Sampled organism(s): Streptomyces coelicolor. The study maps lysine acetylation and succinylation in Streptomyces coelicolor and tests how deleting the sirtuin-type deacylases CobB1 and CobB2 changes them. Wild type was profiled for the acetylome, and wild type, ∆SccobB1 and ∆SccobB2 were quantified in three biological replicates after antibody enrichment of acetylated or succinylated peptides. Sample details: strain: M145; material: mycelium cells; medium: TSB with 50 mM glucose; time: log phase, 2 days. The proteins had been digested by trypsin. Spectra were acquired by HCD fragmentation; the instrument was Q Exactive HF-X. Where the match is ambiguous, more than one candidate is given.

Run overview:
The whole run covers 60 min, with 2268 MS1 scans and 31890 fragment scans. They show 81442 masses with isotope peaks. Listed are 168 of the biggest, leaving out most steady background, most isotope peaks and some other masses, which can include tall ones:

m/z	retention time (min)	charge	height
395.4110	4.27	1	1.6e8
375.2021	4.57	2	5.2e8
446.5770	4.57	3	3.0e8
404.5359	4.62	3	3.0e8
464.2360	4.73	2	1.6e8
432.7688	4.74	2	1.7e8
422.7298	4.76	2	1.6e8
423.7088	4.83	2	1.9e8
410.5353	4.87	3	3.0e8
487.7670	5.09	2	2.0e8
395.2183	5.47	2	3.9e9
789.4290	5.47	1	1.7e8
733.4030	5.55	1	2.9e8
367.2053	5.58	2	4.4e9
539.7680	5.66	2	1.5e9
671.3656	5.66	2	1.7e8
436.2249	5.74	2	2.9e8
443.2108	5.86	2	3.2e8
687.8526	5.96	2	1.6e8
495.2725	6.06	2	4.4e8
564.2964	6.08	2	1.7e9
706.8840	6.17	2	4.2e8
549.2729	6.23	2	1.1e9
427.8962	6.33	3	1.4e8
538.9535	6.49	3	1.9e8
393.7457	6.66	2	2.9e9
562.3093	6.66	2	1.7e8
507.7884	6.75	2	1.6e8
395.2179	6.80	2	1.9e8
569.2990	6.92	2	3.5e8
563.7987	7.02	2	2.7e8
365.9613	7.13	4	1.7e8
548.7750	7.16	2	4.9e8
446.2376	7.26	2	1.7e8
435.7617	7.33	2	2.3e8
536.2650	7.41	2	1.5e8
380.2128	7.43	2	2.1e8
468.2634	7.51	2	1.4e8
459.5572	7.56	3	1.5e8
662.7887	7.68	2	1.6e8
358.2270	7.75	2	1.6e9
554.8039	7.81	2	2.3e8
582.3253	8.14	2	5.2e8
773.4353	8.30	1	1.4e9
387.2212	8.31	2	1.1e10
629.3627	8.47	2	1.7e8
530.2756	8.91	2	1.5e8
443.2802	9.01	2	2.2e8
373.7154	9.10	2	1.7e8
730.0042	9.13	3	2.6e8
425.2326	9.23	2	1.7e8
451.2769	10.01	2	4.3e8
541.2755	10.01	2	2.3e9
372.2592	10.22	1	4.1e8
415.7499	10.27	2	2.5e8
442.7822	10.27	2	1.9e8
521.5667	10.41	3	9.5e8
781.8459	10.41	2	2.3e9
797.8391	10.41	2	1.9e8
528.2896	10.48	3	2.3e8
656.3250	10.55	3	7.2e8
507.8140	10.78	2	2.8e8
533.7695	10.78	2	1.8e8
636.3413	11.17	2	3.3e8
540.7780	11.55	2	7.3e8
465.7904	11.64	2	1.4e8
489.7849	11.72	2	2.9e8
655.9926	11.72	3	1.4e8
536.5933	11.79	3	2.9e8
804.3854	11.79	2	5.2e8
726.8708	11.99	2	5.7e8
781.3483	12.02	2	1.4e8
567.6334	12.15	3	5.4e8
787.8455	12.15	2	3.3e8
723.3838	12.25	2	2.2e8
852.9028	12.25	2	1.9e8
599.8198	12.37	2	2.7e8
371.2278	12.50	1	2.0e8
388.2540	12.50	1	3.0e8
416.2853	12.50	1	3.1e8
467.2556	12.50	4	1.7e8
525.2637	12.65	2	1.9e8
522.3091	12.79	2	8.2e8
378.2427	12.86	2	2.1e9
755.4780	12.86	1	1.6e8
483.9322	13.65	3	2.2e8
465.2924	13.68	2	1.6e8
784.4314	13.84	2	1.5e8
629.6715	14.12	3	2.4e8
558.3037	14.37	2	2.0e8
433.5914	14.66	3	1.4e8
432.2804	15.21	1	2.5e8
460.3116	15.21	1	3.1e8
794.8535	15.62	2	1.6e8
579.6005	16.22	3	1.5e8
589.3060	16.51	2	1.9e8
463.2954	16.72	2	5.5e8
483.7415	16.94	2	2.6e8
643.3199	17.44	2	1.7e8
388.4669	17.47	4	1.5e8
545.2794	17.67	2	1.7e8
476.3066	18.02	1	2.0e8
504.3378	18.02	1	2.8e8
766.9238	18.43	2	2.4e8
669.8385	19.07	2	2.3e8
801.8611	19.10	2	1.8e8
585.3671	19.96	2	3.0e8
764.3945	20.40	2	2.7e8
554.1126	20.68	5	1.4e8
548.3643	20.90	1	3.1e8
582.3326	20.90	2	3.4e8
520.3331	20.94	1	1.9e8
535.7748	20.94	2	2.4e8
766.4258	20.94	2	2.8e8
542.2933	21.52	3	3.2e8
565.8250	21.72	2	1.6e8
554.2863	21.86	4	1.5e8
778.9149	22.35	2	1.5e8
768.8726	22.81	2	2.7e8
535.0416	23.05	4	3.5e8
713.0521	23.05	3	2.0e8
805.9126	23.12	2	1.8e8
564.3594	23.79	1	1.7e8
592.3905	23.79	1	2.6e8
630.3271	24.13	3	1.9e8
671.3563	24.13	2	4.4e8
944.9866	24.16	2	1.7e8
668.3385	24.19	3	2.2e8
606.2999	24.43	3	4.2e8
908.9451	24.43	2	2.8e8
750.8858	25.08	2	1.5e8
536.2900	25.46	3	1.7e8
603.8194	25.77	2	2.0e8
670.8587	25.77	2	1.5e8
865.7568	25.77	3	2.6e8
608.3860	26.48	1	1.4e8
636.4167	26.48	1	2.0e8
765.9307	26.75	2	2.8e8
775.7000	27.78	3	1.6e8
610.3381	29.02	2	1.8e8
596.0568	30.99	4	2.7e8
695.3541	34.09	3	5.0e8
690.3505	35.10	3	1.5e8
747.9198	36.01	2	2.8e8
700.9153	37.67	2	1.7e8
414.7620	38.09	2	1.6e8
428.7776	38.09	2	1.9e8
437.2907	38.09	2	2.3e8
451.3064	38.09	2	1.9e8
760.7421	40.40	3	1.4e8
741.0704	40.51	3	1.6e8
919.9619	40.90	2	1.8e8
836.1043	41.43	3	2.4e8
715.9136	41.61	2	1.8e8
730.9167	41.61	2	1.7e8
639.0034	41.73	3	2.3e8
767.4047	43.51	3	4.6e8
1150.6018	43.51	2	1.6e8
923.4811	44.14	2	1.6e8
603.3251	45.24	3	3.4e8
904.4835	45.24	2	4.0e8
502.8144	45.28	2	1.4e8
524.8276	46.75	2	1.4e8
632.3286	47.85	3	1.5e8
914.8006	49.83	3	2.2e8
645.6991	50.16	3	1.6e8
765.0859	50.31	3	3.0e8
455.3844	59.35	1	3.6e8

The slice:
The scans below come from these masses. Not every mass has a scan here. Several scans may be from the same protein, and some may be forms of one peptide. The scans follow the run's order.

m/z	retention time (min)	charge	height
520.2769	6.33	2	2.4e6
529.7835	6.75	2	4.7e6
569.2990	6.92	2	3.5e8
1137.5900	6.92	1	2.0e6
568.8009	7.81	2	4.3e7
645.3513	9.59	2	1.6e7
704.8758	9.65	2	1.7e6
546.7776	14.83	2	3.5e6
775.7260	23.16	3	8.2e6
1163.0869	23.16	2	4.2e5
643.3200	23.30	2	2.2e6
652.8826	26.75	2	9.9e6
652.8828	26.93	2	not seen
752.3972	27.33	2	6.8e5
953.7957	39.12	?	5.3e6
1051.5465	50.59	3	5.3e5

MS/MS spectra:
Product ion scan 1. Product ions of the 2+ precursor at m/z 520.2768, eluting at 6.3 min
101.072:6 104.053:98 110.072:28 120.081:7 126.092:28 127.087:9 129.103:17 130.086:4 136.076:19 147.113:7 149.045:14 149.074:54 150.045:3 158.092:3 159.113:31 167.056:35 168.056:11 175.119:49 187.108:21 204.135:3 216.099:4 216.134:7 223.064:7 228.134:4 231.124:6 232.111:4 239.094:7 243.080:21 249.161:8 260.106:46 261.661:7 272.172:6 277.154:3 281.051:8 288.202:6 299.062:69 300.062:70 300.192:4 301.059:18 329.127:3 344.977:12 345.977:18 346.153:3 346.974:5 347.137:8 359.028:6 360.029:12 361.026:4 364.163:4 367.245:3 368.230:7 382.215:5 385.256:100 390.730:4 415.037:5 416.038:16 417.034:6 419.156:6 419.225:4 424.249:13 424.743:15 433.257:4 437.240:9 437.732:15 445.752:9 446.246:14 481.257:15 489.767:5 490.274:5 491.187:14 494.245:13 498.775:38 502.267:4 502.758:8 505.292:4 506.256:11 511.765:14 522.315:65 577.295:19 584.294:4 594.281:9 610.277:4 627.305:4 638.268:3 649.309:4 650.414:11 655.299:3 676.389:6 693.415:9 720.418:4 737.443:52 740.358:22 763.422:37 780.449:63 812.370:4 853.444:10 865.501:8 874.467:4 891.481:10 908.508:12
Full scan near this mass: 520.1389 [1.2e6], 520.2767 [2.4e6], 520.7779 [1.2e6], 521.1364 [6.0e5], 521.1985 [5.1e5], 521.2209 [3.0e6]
Best match: SVIYASGGTGK (prob. 85%) or other (prob. 15%)
From: Succinate dehydrogenase flavoprotein subunit (dhsA, Q9KZ90)
Interpreted peaks: 129.103 is y1-18, 130.086 is y1-17, 136.076 is imm Y, 147.113 is y1, 159.113 is a2, 187.108 is b2, 204.135 is y2, 300.192 is b3, 419.225 is y5, 506.256 is y6, 511.765 is p-17^2, 577.295 is y7, 740.358 is y8, 853.444 is y9

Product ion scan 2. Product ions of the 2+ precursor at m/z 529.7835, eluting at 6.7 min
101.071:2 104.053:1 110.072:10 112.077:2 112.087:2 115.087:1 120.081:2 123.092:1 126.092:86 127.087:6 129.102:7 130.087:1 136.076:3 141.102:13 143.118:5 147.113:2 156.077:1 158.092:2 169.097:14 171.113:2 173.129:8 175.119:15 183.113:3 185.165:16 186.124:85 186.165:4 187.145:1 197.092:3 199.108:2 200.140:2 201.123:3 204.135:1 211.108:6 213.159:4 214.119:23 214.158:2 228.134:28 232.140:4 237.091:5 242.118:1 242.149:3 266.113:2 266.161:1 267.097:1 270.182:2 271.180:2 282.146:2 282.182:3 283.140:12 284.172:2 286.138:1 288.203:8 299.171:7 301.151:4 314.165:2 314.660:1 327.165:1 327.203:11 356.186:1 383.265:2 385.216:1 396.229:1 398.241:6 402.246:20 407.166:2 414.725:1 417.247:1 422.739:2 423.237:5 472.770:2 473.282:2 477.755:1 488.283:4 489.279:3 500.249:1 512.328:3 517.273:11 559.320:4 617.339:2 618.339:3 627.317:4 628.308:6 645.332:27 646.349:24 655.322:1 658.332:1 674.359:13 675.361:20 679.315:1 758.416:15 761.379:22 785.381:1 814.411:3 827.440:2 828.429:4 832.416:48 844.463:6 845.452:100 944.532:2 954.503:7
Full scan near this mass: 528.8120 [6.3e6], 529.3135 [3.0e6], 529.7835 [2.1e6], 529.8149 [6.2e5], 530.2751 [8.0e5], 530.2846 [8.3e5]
Best match: NVSIQDK[+42.0106]GR (prob. 99%)
From: Succinate dehydrogenase flavoprotein subunit (dhsA, Q9KZ90)
Interpreted peaks: 101.071 is imm Q, 112.087 is imm R-17, 126.092 is imm K(ac)-17, 143.118 is imm K(ac), 158.092 is y1-17, 173.129 is SI-28 internal, 175.119 is y1, 183.113 is SI-18 internal, 186.124 is a2, 197.092 is b2-17, 200.140 is K[+42.0106]G-28 internal, 201.123 is SI internal, 214.119 is b2, 228.134 is K[+42.0106]G internal, 232.140 is y2, 242.149 is IQ internal, 283.140 is b3-18, 286.138 is DK[+42.0106] internal, 301.151 is b3, 314.165 is y5-18^2, 314.660 is y5-17^2, 385.216 is y3-17, 402.246 is y3, 500.249 is y4-17, 517.273 is y4, 627.317 is y5-18, 628.308 is y5-17, 645.332 is y5, 758.416 is y6, 828.429 is y7-17, 845.452 is y7

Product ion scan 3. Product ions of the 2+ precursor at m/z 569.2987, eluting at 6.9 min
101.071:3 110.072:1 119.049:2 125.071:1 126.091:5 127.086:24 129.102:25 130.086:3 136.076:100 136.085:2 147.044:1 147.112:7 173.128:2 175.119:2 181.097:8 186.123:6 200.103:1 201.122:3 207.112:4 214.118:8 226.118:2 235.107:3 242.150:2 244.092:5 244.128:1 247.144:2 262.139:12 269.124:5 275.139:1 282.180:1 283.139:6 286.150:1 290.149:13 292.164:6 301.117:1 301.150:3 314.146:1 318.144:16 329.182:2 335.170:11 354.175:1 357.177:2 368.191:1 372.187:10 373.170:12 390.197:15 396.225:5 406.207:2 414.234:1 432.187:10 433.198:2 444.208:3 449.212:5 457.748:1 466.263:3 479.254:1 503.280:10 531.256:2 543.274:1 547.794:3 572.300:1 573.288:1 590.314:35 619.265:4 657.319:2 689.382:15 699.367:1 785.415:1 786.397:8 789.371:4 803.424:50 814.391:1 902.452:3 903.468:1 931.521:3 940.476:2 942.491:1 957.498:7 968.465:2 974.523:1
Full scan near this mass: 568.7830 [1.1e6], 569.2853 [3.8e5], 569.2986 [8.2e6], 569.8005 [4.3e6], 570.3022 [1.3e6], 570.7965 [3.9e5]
Best match: YK[+43.0058]NVSIQDK (prob. 90%)
From: Succinate dehydrogenase flavoprotein subunit (dhsA, Q9KZ90)
Interpreted peaks: 101.071 is imm Q, 129.102 is y1-18, 130.086 is y1-17, 136.076 is imm Y, 147.112 is y1, 173.128 is SI-28 internal, 186.123 is NV-28 internal, 201.122 is SI internal, 214.118 is NV internal, 242.150 is IQ internal, 244.092 is QD internal, 244.128 is y2-18, 262.139 is y2, 283.139 is NVS-18 internal, 286.150 is K[+43.0058]N internal, 301.150 is NVS internal, 318.144 is b2-17, 329.182 is SIQ internal, 335.170 is b2, 357.177 is IQD internal, 372.187 is y3-18, 373.170 is y3-17, 390.197 is y3, 414.234 is NVSI internal, 432.187 is b3-17, 444.208 is SIQD internal, 449.212 is b3, 479.254 is y8-17^2, 503.280 is y4, 531.256 is b4-17, 572.300 is y5-18, 573.288 is y5-17, 590.314 is y5, 689.382 is y6, 785.415 is y7-18, 786.397 is y7-17, 803.424 is y7, 957.498 is y8-17, 974.523 is y8

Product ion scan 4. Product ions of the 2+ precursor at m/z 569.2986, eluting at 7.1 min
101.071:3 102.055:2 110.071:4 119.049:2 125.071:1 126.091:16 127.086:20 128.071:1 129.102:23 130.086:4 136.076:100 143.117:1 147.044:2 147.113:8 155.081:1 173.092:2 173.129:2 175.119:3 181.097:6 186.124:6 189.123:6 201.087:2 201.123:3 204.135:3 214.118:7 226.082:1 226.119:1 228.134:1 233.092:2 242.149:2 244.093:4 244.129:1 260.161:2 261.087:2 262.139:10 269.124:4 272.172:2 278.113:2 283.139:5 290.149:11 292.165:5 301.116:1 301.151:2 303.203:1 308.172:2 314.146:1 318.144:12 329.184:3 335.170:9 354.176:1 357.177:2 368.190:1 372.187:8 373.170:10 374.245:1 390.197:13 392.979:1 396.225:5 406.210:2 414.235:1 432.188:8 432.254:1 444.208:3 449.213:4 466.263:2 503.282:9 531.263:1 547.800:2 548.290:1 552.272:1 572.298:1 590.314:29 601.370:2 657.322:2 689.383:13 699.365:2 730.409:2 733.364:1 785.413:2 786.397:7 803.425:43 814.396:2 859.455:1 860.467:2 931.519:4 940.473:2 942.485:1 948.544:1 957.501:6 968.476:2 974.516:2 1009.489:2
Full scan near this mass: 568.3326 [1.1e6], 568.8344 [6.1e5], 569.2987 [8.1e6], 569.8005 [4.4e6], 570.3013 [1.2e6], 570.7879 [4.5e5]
Same precursor as scan 3 and at about the same time. The peaks in common include scan 3's y1, y2, y3, y4, y5, y6, y7 and y8.
Best match: YK[+43.0058]NVSIQDK (prob. 90%)
From: Succinate dehydrogenase flavoprotein subunit (dhsA, Q9KZ90)
Interpreted peaks: 101.071 is imm Q, 129.102 is y1-18, 130.086 is y1-17, 136.076 is imm Y, 147.113 is y1, 173.129 is SI-28 internal, 186.124 is NV-28 internal, 201.123 is SI internal, 214.118 is NV internal, 242.149 is IQ internal, 244.093 is QD internal, 244.129 is y2-18, 262.139 is y2, 283.139 is NVS-18 internal, 301.151 is NVS internal, 318.144 is b2-17, 329.184 is SIQ internal, 335.170 is b2, 357.177 is IQD internal, 372.187 is y3-18, 373.170 is y3-17, 390.197 is y3, 414.235 is NVSI internal, 432.188 is b3-17, 444.208 is SIQD internal, 449.213 is b3, 503.282 is y4, 572.298 is y5-18, 590.314 is y5, 689.383 is y6, 785.413 is y7-18, 786.397 is y7-17, 803.425 is y7, 957.501 is y8-17, 974.516 is y8

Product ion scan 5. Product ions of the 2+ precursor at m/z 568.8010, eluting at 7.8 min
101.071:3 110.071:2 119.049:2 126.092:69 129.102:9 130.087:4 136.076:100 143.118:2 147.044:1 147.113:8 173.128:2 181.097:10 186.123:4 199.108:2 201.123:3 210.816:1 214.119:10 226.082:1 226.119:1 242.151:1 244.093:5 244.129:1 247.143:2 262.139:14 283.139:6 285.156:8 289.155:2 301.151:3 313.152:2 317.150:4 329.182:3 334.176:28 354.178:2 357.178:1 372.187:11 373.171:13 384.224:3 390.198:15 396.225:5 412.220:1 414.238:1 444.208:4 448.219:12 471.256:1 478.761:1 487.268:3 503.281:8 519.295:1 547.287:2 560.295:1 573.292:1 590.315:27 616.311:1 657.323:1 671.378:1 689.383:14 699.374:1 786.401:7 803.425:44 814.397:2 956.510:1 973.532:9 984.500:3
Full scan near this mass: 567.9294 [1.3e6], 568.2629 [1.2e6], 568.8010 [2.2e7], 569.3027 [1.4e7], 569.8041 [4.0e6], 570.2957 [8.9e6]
Against scan 4, the neutral mass is about 1.00 Da lighter. Recurring here: scan 4's y1, y2, y3, y4, y5, y6 and y7. Shifted by that mass: that scan's b2 to 334.176, b3 to 448.219, y8 to 973.532.
Best match: YK[+42.0106]NVSIQDK (prob. 99%)
From: Succinate dehydrogenase flavoprotein subunit (dhsA, Q9KZ90)
Interpreted peaks: 101.071 is imm Q, 126.092 is imm K(ac)-17, 129.102 is y1-18, 130.087 is y1-17, 136.076 is imm Y, 143.118 is imm K(ac), 147.113 is y1, 173.128 is SI-28 internal, 186.123 is NV-28 internal, 201.123 is SI internal, 214.119 is NV internal, 242.151 is IQ internal, 244.093 is QD internal, 244.129 is y2-18, 262.139 is y2, 283.139 is NVS-18 internal, 285.156 is K[+42.0106]N internal, 301.151 is NVS internal, 317.150 is b2-17, 329.182 is SIQ internal, 334.176 is b2, 357.178 is IQD internal, 372.187 is y3-18, 373.171 is y3-17, 384.224 is K[+42.0106]NV internal, 390.198 is y3, 414.238 is NVSI internal, 444.208 is SIQD internal, 448.219 is b3, 471.256 is K[+42.0106]NVS internal, 478.761 is y8-17^2, 487.268 is y8^2, 503.281 is y4, 519.295 is a4, 547.287 is b4, 573.292 is y5-17, 590.315 is y5, 616.311 is b5-18, 671.378 is y6-18, 689.383 is y6, 786.401 is y7-17, 803.425 is y7, 956.510 is y8-17, 973.532 is y8

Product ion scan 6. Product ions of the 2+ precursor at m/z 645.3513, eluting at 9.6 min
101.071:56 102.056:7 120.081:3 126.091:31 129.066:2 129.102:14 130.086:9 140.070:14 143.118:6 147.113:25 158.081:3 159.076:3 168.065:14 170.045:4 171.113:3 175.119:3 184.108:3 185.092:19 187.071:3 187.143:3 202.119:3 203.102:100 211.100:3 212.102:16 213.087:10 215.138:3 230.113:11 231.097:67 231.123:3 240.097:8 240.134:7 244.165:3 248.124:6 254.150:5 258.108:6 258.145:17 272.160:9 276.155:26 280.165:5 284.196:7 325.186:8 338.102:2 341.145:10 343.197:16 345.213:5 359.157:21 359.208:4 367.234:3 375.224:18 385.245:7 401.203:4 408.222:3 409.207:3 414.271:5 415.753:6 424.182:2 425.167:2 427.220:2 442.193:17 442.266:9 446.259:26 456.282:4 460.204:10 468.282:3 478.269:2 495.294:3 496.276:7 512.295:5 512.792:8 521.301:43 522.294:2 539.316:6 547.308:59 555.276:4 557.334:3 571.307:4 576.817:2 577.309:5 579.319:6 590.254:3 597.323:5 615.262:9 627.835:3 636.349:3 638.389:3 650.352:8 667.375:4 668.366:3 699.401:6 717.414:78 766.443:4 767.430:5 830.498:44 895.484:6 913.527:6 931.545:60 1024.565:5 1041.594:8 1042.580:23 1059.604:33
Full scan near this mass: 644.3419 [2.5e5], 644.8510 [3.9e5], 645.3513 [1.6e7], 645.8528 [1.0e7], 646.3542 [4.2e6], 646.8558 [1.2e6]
Best match: TEQTIK[+42.0106]TAVEK (prob. 99%)
From: Succinate dehydrogenase flavoprotein subunit (dhsA, Q9KZ90)
Interpreted peaks: 101.071 is imm Q, 102.056 is imm E, 126.091 is imm K(ac)-17, 129.102 is y1-18, 130.086 is y1-17, 143.118 is imm K(ac), 147.113 is y1, 171.113 is AV internal, 187.143 is TI-28 internal, 202.119 is QT-28 internal, 203.102 is a2, 212.102 is QT-18 internal, 213.087 is b2-18, 215.138 is TI internal, 230.113 is QT internal, 231.097 is b2, 240.097 is EQ-18 internal, 244.165 is K[+42.0106]T-28 internal, 254.150 is K[+42.0106]T-18 internal, 258.108 is EQ internal, 258.145 is y2-18, 272.160 is K[+42.0106]T internal, 276.155 is y2, 284.196 is IK[+42.0106] internal, 325.186 is QTI-18 internal, 341.145 is b3-18, 343.197 is QTI internal, 359.157 is b3, 359.208 is y6^2, 367.234 is TIK[+42.0106]-18 internal, 375.224 is y3, 385.245 is TIK[+42.0106] internal, 401.203 is TAVE internal, 415.753 is y7^2, 442.193 is b4-18, 442.266 is K[+42.0106]TAV internal, 446.259 is y4, 456.282 is IK[+42.0106]TA internal, 460.204 is b4, 521.301 is y9-18^2, 547.308 is y5, 555.276 is b5-18, 636.349 is p-18^2, 699.401 is y6-18, 717.414 is y6, 830.498 is y7, 913.527 is y8-18, 931.545 is y8, 1041.594 is y9-18, 1042.580 is y9-17, 1059.604 is y9

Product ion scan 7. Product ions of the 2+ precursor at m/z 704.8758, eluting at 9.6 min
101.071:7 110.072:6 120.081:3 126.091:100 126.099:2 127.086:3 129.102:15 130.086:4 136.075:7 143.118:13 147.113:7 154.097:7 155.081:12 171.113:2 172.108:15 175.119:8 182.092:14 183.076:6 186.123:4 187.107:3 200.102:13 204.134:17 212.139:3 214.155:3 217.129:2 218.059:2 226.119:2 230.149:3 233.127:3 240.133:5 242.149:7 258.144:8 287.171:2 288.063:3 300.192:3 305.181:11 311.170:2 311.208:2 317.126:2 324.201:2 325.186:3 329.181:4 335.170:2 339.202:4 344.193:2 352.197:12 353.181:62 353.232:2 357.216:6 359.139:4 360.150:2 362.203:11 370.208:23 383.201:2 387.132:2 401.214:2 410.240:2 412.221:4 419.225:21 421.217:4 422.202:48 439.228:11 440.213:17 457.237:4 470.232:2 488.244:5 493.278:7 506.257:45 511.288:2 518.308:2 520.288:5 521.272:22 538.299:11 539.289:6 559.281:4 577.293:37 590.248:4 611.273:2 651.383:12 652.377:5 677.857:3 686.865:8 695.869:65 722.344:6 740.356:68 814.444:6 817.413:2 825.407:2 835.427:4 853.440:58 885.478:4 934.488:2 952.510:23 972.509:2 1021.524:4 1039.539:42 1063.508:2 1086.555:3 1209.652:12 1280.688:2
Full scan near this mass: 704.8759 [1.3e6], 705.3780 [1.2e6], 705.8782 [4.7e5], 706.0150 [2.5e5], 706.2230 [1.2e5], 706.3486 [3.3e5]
Relative to scan 1, the neutral mass is about 369.20 Da heavier. Shared peaks include scan 1's y1, y2, y5, y6, y7, y8 and y9.
Best match: QAK[+42.0106]SVIYASGGTGK (prob. 99%)
From: Succinate dehydrogenase flavoprotein subunit (dhsA, Q9KZ90)
Interpreted peaks: 101.071 is a1, 126.091 is imm K(ac)-17, 129.102 is y1-18, 130.086 is y1-17, 136.075 is imm Y, 143.118 is imm K(ac), 147.113 is y1, 172.108 is a2, 182.092 is b2-18, 183.076 is b2-17, 186.123 is y2-18, 187.107 is y2-17, 200.102 is b2, 204.134 is y2, 214.155 is AK[+42.0106]-28 internal, 230.149 is K[+42.0106]S-28 internal, 240.133 is K[+42.0106]S-18 internal, 242.149 is AK[+42.0106] internal, 258.144 is K[+42.0106]S internal, 287.171 is y3-18, 300.192 is SVI internal, 305.181 is y3, 311.170 is AK[+42.0106]S-18 internal, 329.181 is AK[+42.0106]S internal, 339.202 is K[+42.0106]SV-18 internal, 344.193 is y4-18, 352.197 is b3-18, 353.181 is b3-17, 357.216 is K[+42.0106]SV internal, 362.203 is y4, 370.208 is b3, 401.214 is y5-18, 419.225 is y5, 439.228 is b4-18, 440.213 is b4-17, 457.237 is b4, 488.244 is y6-18, 506.257 is y6, 538.299 is b5-18, 559.281 is y7-18, 577.293 is y7, 651.383 is b6-18, 695.869 is p-18^2, 722.344 is y8-18, 740.356 is y8, 814.444 is b7-18, 835.427 is y9-18, 853.440 is y9, 885.478 is b8-18, 952.510 is y10, 972.509 is b9-18, 1021.524 is y11-18, 1039.539 is y11, 1086.555 is b11-18, 1209.652 is y12, 1280.688 is y13

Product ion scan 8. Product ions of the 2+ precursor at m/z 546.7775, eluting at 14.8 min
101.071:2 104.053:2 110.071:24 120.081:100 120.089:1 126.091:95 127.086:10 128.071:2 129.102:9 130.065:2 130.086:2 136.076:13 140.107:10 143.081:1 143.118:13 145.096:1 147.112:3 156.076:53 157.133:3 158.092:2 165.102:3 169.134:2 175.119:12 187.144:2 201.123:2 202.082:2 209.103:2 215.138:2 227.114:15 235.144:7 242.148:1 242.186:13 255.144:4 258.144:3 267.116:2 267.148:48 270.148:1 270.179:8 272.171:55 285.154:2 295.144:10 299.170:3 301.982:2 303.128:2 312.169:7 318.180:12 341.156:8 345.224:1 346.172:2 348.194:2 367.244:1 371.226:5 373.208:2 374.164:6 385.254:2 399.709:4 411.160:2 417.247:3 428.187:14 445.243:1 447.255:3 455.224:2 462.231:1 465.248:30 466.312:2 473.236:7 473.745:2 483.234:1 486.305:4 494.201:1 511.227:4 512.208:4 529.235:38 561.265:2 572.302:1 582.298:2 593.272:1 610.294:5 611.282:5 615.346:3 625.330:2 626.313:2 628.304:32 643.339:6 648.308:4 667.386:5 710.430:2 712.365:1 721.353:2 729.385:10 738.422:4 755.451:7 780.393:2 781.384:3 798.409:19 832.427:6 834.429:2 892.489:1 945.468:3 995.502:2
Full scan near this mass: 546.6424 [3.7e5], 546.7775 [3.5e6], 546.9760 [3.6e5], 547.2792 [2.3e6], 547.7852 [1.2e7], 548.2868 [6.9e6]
Best match: FFK[+42.0106]VTSNAH (prob. 99%)
From: Succinate dehydrogenase flavoprotein subunit (dhsA, Q9KZ90)
Interpreted peaks: 110.071 is imm H, 120.081 is imm F, 126.091 is imm K(ac)-17, 143.118 is imm K(ac), 156.076 is y1, 201.123 is VT internal, 202.082 is SN internal, 209.103 is y2-18, 227.114 is y2, 242.186 is K[+42.0106]V-28 internal, 267.148 is a2, 270.179 is K[+42.0106]V internal, 295.144 is b2, 303.128 is TSN internal, 318.180 is FK[+42.0106] internal, 341.156 is y3, 371.226 is K[+42.0106]VT internal, 374.164 is TSNA internal, 399.709 is y7^2, 411.160 is y4-17, 417.247 is FK[+42.0106]V internal, 428.187 is y4, 465.248 is b3, 511.227 is y5-18, 512.208 is y5-17, 529.235 is y5, 610.294 is y6-18, 611.282 is y6-17, 628.304 is y6, 780.393 is y7-18, 781.384 is y7-17, 798.409 is y7, 945.468 is y8

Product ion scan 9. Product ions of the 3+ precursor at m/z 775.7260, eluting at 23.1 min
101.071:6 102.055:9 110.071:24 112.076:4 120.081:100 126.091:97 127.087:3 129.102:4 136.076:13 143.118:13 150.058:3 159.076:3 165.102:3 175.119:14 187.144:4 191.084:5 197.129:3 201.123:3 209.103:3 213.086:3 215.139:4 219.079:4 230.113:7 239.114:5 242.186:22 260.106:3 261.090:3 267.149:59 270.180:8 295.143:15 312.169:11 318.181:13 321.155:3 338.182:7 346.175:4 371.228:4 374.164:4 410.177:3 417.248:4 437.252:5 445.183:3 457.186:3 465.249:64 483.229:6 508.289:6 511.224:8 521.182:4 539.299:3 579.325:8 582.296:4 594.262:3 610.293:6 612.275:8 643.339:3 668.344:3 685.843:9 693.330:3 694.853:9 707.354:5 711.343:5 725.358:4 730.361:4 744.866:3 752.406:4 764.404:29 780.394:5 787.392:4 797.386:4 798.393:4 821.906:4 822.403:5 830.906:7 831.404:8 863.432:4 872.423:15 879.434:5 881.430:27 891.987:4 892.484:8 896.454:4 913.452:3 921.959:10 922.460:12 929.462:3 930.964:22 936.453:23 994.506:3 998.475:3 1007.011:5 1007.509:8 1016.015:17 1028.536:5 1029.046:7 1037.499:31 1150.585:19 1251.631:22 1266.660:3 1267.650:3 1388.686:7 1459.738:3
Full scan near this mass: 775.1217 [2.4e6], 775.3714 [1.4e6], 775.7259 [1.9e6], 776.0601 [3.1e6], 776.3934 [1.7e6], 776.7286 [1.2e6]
Compared with scan 8, this peptide measures about 1232.62 Da heavier. Recurring here: that scan's b2 and b3. Shifted by that mass, divided by the ion's charge: that scan's y1 to 1388.686 (y13 here), y2 to 1459.738 (y14 here), y7^2 to 1016.015 (y19^2 here).
Best match: FFK[+42.0106]VTSNAHTLTGDGQAAVYR (prob. 99%)
From: Succinate dehydrogenase flavoprotein subunit (dhsA, Q9KZ90)
Interpreted peaks: 101.071 is imm Q, 110.071 is imm H, 120.081 is imm F, 126.091 is imm K(ac)-17, 136.076 is imm Y, 143.118 is imm K(ac), 159.076 is TG internal, 175.119 is y1, 187.144 is TL-28 internal, 197.129 is TL-18 internal, 201.123 is VT internal, 209.103 is AH internal, 215.139 is TL internal, 239.114 is HT internal, 242.186 is K[+42.0106]V-28 internal, 267.149 is a2, 270.180 is K[+42.0106]V internal, 295.143 is b2, 318.181 is FK[+42.0106] internal, 321.155 is y2-17, 338.182 is y2, 371.228 is K[+42.0106]VT internal, 410.177 is SNAH internal, 417.248 is FK[+42.0106]V internal, 437.252 is y3, 465.249 is b3, 508.289 is y4, 579.325 is y5, 685.843 is y13-18^2, 694.853 is y13^2, 730.361 is y14^2, 764.404 is y7, 787.392 is y15^2, 821.906 is y16-18^2, 822.403 is y16-18^2+i, 830.906 is y16^2, 831.404 is y16^2+i, 872.423 is y17-18^2, 879.434 is y8, 881.430 is y17^2, 921.959 is y18-18^2, 922.460 is y18-17^2, 930.964 is y18^2, 936.453 is y9, 994.506 is b19^2, 1007.011 is y19-18^2, 1007.509 is y19-17^2, 1016.015 is y19^2, 1037.499 is y10, 1150.585 is y11, 1251.631 is y12, 1388.686 is y13, 1459.738 is y14

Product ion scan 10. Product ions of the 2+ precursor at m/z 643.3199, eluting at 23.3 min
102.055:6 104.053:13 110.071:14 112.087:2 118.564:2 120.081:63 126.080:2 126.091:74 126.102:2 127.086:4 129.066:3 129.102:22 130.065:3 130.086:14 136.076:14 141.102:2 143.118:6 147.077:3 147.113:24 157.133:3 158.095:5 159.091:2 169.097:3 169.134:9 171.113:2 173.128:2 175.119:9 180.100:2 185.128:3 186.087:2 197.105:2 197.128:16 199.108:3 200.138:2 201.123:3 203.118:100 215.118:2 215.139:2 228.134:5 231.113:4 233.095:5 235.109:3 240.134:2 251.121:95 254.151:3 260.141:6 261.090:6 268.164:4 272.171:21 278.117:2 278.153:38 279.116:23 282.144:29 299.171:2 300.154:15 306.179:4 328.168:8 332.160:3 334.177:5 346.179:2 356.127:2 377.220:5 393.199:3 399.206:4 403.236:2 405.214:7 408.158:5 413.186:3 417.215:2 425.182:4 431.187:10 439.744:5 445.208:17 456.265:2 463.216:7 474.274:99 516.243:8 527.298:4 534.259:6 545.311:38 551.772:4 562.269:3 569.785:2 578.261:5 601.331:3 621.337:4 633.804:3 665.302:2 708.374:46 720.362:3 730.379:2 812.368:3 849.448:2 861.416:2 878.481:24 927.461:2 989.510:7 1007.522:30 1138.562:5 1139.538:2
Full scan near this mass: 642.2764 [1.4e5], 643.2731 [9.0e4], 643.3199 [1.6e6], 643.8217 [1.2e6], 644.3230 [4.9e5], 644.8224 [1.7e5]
Best match: FMEK[+42.0106]YAPVMK (prob. 99%)
From: Succinate dehydrogenase flavoprotein subunit (dhsA, Q9KZ90)
Interpreted peaks: 102.055 is imm E, 104.053 is imm M, 120.081 is imm F, 126.091 is imm K(ac)-17, 129.102 is y1-18, 130.086 is y1-17, 136.076 is imm Y, 141.102 is AP-28 internal, 143.118 is imm K(ac), 147.113 is y1, 169.097 is AP internal, 169.134 is PV-28 internal, 197.128 is PV internal, 233.095 is ME-28 internal, 235.109 is YA internal, 251.121 is a2, 260.141 is y2-18, 261.090 is ME internal, 268.164 is APV internal, 278.153 is y2, 279.116 is b2, 282.144 is EK[+42.0106]-18 internal, 300.154 is EK[+42.0106] internal, 306.179 is K[+42.0106]Y-28 internal, 328.168 is PVM internal, 332.160 is YAP internal, 334.177 is K[+42.0106]Y internal, 346.179 is y6-17^2, 377.220 is y3, 399.206 is APVM internal, 405.214 is K[+42.0106]YA internal, 408.158 is b3, 439.744 is y7^2, 445.208 is EK[+42.0106]Y-18 internal, 456.265 is y4-18, 463.216 is EK[+42.0106]Y internal, 474.274 is y4, 534.259 is EK[+42.0106]YA internal, 545.311 is y5, 569.785 is y9^2, 578.261 is b4, 708.374 is y6, 812.368 is b6, 878.481 is y7, 989.510 is y8-18, 1007.522 is y8, 1138.562 is y9

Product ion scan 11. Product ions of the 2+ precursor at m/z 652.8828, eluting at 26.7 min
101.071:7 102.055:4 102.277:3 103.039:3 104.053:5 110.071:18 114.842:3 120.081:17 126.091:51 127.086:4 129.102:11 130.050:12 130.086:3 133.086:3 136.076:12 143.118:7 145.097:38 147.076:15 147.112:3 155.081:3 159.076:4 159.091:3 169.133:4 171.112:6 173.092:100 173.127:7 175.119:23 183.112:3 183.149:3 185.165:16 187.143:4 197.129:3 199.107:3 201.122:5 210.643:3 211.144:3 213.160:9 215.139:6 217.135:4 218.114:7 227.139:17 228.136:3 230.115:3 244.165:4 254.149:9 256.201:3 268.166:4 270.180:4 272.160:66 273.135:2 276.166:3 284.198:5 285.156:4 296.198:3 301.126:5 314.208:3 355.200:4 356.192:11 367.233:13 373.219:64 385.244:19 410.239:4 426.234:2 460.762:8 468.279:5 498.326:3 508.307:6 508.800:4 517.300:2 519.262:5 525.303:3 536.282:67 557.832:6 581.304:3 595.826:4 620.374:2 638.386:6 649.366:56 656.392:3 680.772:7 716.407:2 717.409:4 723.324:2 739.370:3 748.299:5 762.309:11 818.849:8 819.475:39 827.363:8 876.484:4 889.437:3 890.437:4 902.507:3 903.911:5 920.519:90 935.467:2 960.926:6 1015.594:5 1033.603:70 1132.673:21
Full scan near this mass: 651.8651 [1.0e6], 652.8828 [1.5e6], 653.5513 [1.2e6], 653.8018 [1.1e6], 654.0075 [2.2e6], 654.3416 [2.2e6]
Best match: TAVLTK[+42.0106]LYPTR (prob. 99%)
From: Succinate dehydrogenase flavoprotein subunit (dhsA, Q9KZ90)
Interpreted peaks: 126.091 is imm K(ac)-17, 136.076 is imm Y, 143.118 is imm K(ac), 145.097 is a2, 155.081 is b2-18, 171.112 is AV internal, 173.092 is b2, 175.119 is y1, 185.165 is VL-28 internal, 187.143 is LT-28 internal, 197.129 is LT-18 internal, 199.107 is PT internal, 213.160 is VL internal, 215.139 is LT internal, 244.165 is a3, 254.149 is b3-18, 256.201 is K[+42.0106]L-28 internal, 272.160 is b3, 276.166 is y2, 284.198 is K[+42.0106]L internal, 296.198 is VLT-18 internal, 314.208 is VLT internal, 356.192 is y3-17, 367.233 is b4-18, 373.219 is y3, 385.244 is b4, 410.239 is y6^2, 460.762 is y7^2, 468.279 is b5-18, 498.326 is LTK[+42.0106]L internal, 517.300 is y8^2, 536.282 is y4, 557.832 is y9-18^2, 638.386 is b6-18, 649.366 is y5, 656.392 is b6, 819.475 is y6, 902.507 is y7-18, 920.519 is y7, 1015.594 is y8-18, 1033.603 is y8, 1132.673 is y9

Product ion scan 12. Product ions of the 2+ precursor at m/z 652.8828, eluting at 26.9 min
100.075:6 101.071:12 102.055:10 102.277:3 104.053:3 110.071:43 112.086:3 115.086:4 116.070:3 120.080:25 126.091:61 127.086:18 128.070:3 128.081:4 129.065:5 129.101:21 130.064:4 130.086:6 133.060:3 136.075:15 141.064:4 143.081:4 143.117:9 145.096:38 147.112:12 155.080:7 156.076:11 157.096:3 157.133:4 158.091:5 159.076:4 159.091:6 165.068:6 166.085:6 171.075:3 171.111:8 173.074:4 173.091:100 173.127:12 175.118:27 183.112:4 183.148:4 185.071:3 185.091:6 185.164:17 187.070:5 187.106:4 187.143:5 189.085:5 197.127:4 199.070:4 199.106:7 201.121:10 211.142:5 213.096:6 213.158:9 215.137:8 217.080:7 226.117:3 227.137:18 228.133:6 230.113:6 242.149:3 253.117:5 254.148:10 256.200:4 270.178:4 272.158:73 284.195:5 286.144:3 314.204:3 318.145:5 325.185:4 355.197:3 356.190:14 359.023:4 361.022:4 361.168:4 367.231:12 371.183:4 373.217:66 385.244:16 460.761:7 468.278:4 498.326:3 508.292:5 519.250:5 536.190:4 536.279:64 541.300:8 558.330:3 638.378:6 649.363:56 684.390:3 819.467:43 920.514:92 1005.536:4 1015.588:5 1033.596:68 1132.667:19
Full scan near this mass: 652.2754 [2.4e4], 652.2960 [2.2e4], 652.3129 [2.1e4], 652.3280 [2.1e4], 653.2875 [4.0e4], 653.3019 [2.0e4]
Same precursor as scan 11 and at about the same time. Recurring here: that scan's y3, y4, y5, y6, y7, y7^2, y8 and y9.
Best match: TAVLTK[+42.0106]LYPTR (prob. 99%)
From: Succinate dehydrogenase flavoprotein subunit (dhsA, Q9KZ90)
Interpreted peaks: 112.086 is imm R-17, 126.091 is imm K(ac)-17, 136.075 is imm Y, 143.117 is imm K(ac), 145.096 is a2, 155.080 is b2-18, 158.091 is y1-17, 171.111 is AV internal, 173.091 is b2, 175.118 is y1, 185.164 is VL-28 internal, 187.143 is LT-28 internal, 197.127 is LT-18 internal, 199.106 is PT internal, 213.158 is VL internal, 215.137 is LT internal, 254.148 is b3-18, 256.200 is K[+42.0106]L-28 internal, 272.158 is b3, 284.195 is K[+42.0106]L internal, 314.204 is VLT internal, 325.185 is y5^2, 356.190 is y3-17, 367.231 is b4-18, 373.217 is y3, 385.244 is b4, 460.761 is y7^2, 468.278 is b5-18, 498.326 is LTK[+42.0106]L internal, 508.292 is y8-18^2, 519.250 is y4-17, 536.279 is y4, 638.378 is b6-18, 649.363 is y5, 819.467 is y6, 920.514 is y7, 1015.588 is y8-18, 1033.596 is y8, 1132.667 is y9

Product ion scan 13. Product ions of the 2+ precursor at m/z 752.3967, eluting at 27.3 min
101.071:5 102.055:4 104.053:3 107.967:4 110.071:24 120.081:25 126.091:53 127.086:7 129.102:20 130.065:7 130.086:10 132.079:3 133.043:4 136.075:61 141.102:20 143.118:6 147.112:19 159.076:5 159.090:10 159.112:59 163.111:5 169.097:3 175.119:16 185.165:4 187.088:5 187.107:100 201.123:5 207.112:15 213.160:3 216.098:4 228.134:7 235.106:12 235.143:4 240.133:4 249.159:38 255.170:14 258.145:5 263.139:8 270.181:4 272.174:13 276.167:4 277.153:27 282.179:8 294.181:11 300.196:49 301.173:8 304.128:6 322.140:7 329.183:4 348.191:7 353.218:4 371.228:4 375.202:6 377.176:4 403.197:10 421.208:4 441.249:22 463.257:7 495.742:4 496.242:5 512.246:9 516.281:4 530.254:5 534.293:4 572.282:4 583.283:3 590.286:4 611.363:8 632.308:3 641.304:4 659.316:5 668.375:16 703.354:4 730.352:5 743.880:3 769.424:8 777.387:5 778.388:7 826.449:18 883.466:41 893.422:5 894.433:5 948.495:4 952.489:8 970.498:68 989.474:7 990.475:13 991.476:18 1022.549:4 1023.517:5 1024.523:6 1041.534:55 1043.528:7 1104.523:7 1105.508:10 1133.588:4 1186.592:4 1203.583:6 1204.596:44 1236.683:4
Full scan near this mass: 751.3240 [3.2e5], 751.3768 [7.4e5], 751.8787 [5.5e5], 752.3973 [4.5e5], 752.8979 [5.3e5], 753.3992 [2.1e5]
Relative to scan 1, the neutral mass is about 464.24 Da heavier. Shared peaks include that scan's b2 and y1. Moved by the same mass: scan 1's y2 to 668.375 (y5 here), y5 to 883.466 (y8 here), y6 to 970.498 (y9 here), y7 to 1041.534 (y10 here), y8 to 1204.596 (y11 here).
Best match: SVIYASGGTGK[+42.0106]FFK (prob. 99%)
From: Succinate dehydrogenase flavoprotein subunit (dhsA, Q9KZ90)
Interpreted peaks: 120.081 is imm F, 126.091 is imm K(ac)-17, 129.102 is y1-18, 130.086 is y1-17, 136.075 is imm Y, 143.118 is imm K(ac), 147.112 is y1, 159.076 is AS internal, 159.112 is a2, 169.097 is b2-18, 185.165 is VI-28 internal, 187.107 is b2, 207.112 is YA-28 internal, 213.160 is VI internal, 216.098 is ASG internal, 228.134 is GK[+42.0106] internal, 235.106 is YA internal, 277.153 is y2-17, 282.179 is b3-18, 294.181 is y2, 304.128 is YAS-18 internal, 322.140 is YAS internal, 329.183 is TGK[+42.0106] internal, 348.191 is IYA internal, 375.202 is GK[+42.0106]F internal, 441.249 is y3, 463.257 is b4, 516.281 is b5-18, 534.293 is b5, 668.375 is y5, 743.880 is p-17^2, 769.424 is y6, 826.449 is y7, 883.466 is y8, 952.489 is y9-18, 970.498 is y9, 1023.517 is y10-18, 1024.523 is y10-18+i, 1041.534 is y10, 1186.592 is y11-18, 1204.596 is y11

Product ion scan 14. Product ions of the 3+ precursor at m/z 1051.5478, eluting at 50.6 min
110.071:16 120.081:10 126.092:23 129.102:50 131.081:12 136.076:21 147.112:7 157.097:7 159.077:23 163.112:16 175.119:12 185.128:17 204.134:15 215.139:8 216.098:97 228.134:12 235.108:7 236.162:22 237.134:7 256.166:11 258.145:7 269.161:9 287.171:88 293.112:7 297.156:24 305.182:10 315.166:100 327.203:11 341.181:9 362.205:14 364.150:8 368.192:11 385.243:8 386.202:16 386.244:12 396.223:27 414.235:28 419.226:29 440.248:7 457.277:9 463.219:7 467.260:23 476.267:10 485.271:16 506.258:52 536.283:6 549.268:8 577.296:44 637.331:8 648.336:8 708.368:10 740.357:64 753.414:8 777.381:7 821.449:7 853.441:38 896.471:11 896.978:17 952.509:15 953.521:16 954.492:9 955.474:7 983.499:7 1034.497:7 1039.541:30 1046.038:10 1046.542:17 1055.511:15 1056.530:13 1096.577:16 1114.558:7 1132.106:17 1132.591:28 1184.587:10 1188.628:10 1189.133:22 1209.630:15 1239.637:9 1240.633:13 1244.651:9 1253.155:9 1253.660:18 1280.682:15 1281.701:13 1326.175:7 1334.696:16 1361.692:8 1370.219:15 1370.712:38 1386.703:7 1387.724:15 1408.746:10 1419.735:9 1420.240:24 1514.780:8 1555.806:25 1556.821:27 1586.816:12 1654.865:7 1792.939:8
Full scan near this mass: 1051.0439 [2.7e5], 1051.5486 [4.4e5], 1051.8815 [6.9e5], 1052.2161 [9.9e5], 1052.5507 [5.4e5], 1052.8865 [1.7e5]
Compared with scan 7, this peptide measures about 1743.88 Da heavier. The peaks in common include that scan's y6, y7, y8, y9, y10, y11, y12 and y13.
Best match: SAGVVAYELATGEIHVFQAK[+42.0106]SVIYASGGTGK (prob. 99%)
From: Succinate dehydrogenase flavoprotein subunit (dhsA, Q9KZ90)
Interpreted peaks: 110.071 is imm H, 120.081 is imm F, 126.092 is imm K(ac)-17, 129.102 is y1-18, 131.081 is a2, 136.076 is imm Y, 147.112 is y1, 157.097 is GV internal, 159.077 is b2, 185.128 is LA internal, 204.134 is y2, 216.098 is b3, 228.134 is AGV internal, 235.108 is AY internal, 237.134 is HV internal, 256.166 is GVV internal, 258.145 is K[+42.0106]S internal, 287.171 is y3-18, 293.112 is YE internal, 297.156 is b4-18, 305.182 is y3, 315.166 is b4, 327.203 is AGVV internal, 362.205 is y4, 364.150 is AYE internal, 396.223 is b5-18, 414.235 is b5, 419.226 is y5, 457.277 is a6, 463.219 is VAYE internal, 467.260 is b6-18, 485.271 is b6, 506.258 is y6, 577.296 is y7, 648.336 is b7, 740.357 is y8, 777.381 is b8, 853.441 is y9, 896.471 is y17^2, 896.978 is y17^2+i, 952.509 is y10, 953.521 is y10+i, 1039.541 is y11, 1046.038 is y20^2, 1046.542 is y20^2+i, 1096.577 is y21^2, 1132.106 is y22^2, 1188.628 is y23^2, 1189.133 is y23^2+i, 1209.630 is y12, 1244.651 is y24-17^2, 1253.155 is y24^2, 1253.660 is y24^2+i, 1280.682 is y13, 1326.175 is y25-17^2, 1334.696 is y25^2, 1361.692 is b14, 1370.219 is y26^2, 1370.712 is y26^2+i, 1387.724 is b27-17^2, 1408.746 is y14, 1419.735 is y27^2, 1420.240 is y27^2+i, 1555.806 is y15, 1556.821 is y15+i, 1654.865 is y16

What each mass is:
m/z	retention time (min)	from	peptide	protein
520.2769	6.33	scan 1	SVIYASGGTGK	dhsA
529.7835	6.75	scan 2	NVSIQDK[+42.0106]GR	dhsA
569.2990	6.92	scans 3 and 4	YK[+43.0058]NVSIQDK	dhsA
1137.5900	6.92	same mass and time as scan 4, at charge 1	YK[+43.0058]NVSIQDK	dhsA
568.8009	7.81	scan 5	YK[+42.0106]NVSIQDK	dhsA
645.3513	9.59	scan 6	TEQTIK[+42.0106]TAVEK	dhsA
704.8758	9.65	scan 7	QAK[+42.0106]SVIYASGGTGK	dhsA
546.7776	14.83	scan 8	FFK[+42.0106]VTSNAH	dhsA
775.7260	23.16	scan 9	FFK[+42.0106]VTSNAHTLTGDGQAAVYR	dhsA
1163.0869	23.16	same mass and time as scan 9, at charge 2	FFK[+42.0106]VTSNAHTLTGDGQAAVYR	dhsA
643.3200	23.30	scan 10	FMEK[+42.0106]YAPVMK	dhsA
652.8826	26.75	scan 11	TAVLTK[+42.0106]LYPTR	dhsA
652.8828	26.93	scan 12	TAVLTK[+42.0106]LYPTR	dhsA
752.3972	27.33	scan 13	SVIYASGGTGK[+42.0106]FFK	dhsA
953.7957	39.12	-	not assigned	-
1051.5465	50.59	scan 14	SAGVVAYELATGEIHVFQAK[+42.0106]SVIYASGGTGK	dhsA

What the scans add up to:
- Scans 1, 2, 3, 4, 5, 6, 7, 8, 9, 10, 11, 12, 13 and 14: 11 peptides of Succinate dehydrogenase flavoprotein subunit (dhsA, Q9KZ90). These scans cover residues 30-40, 177-228, 272-281, 470-480 and 488-498 of its 584 residues.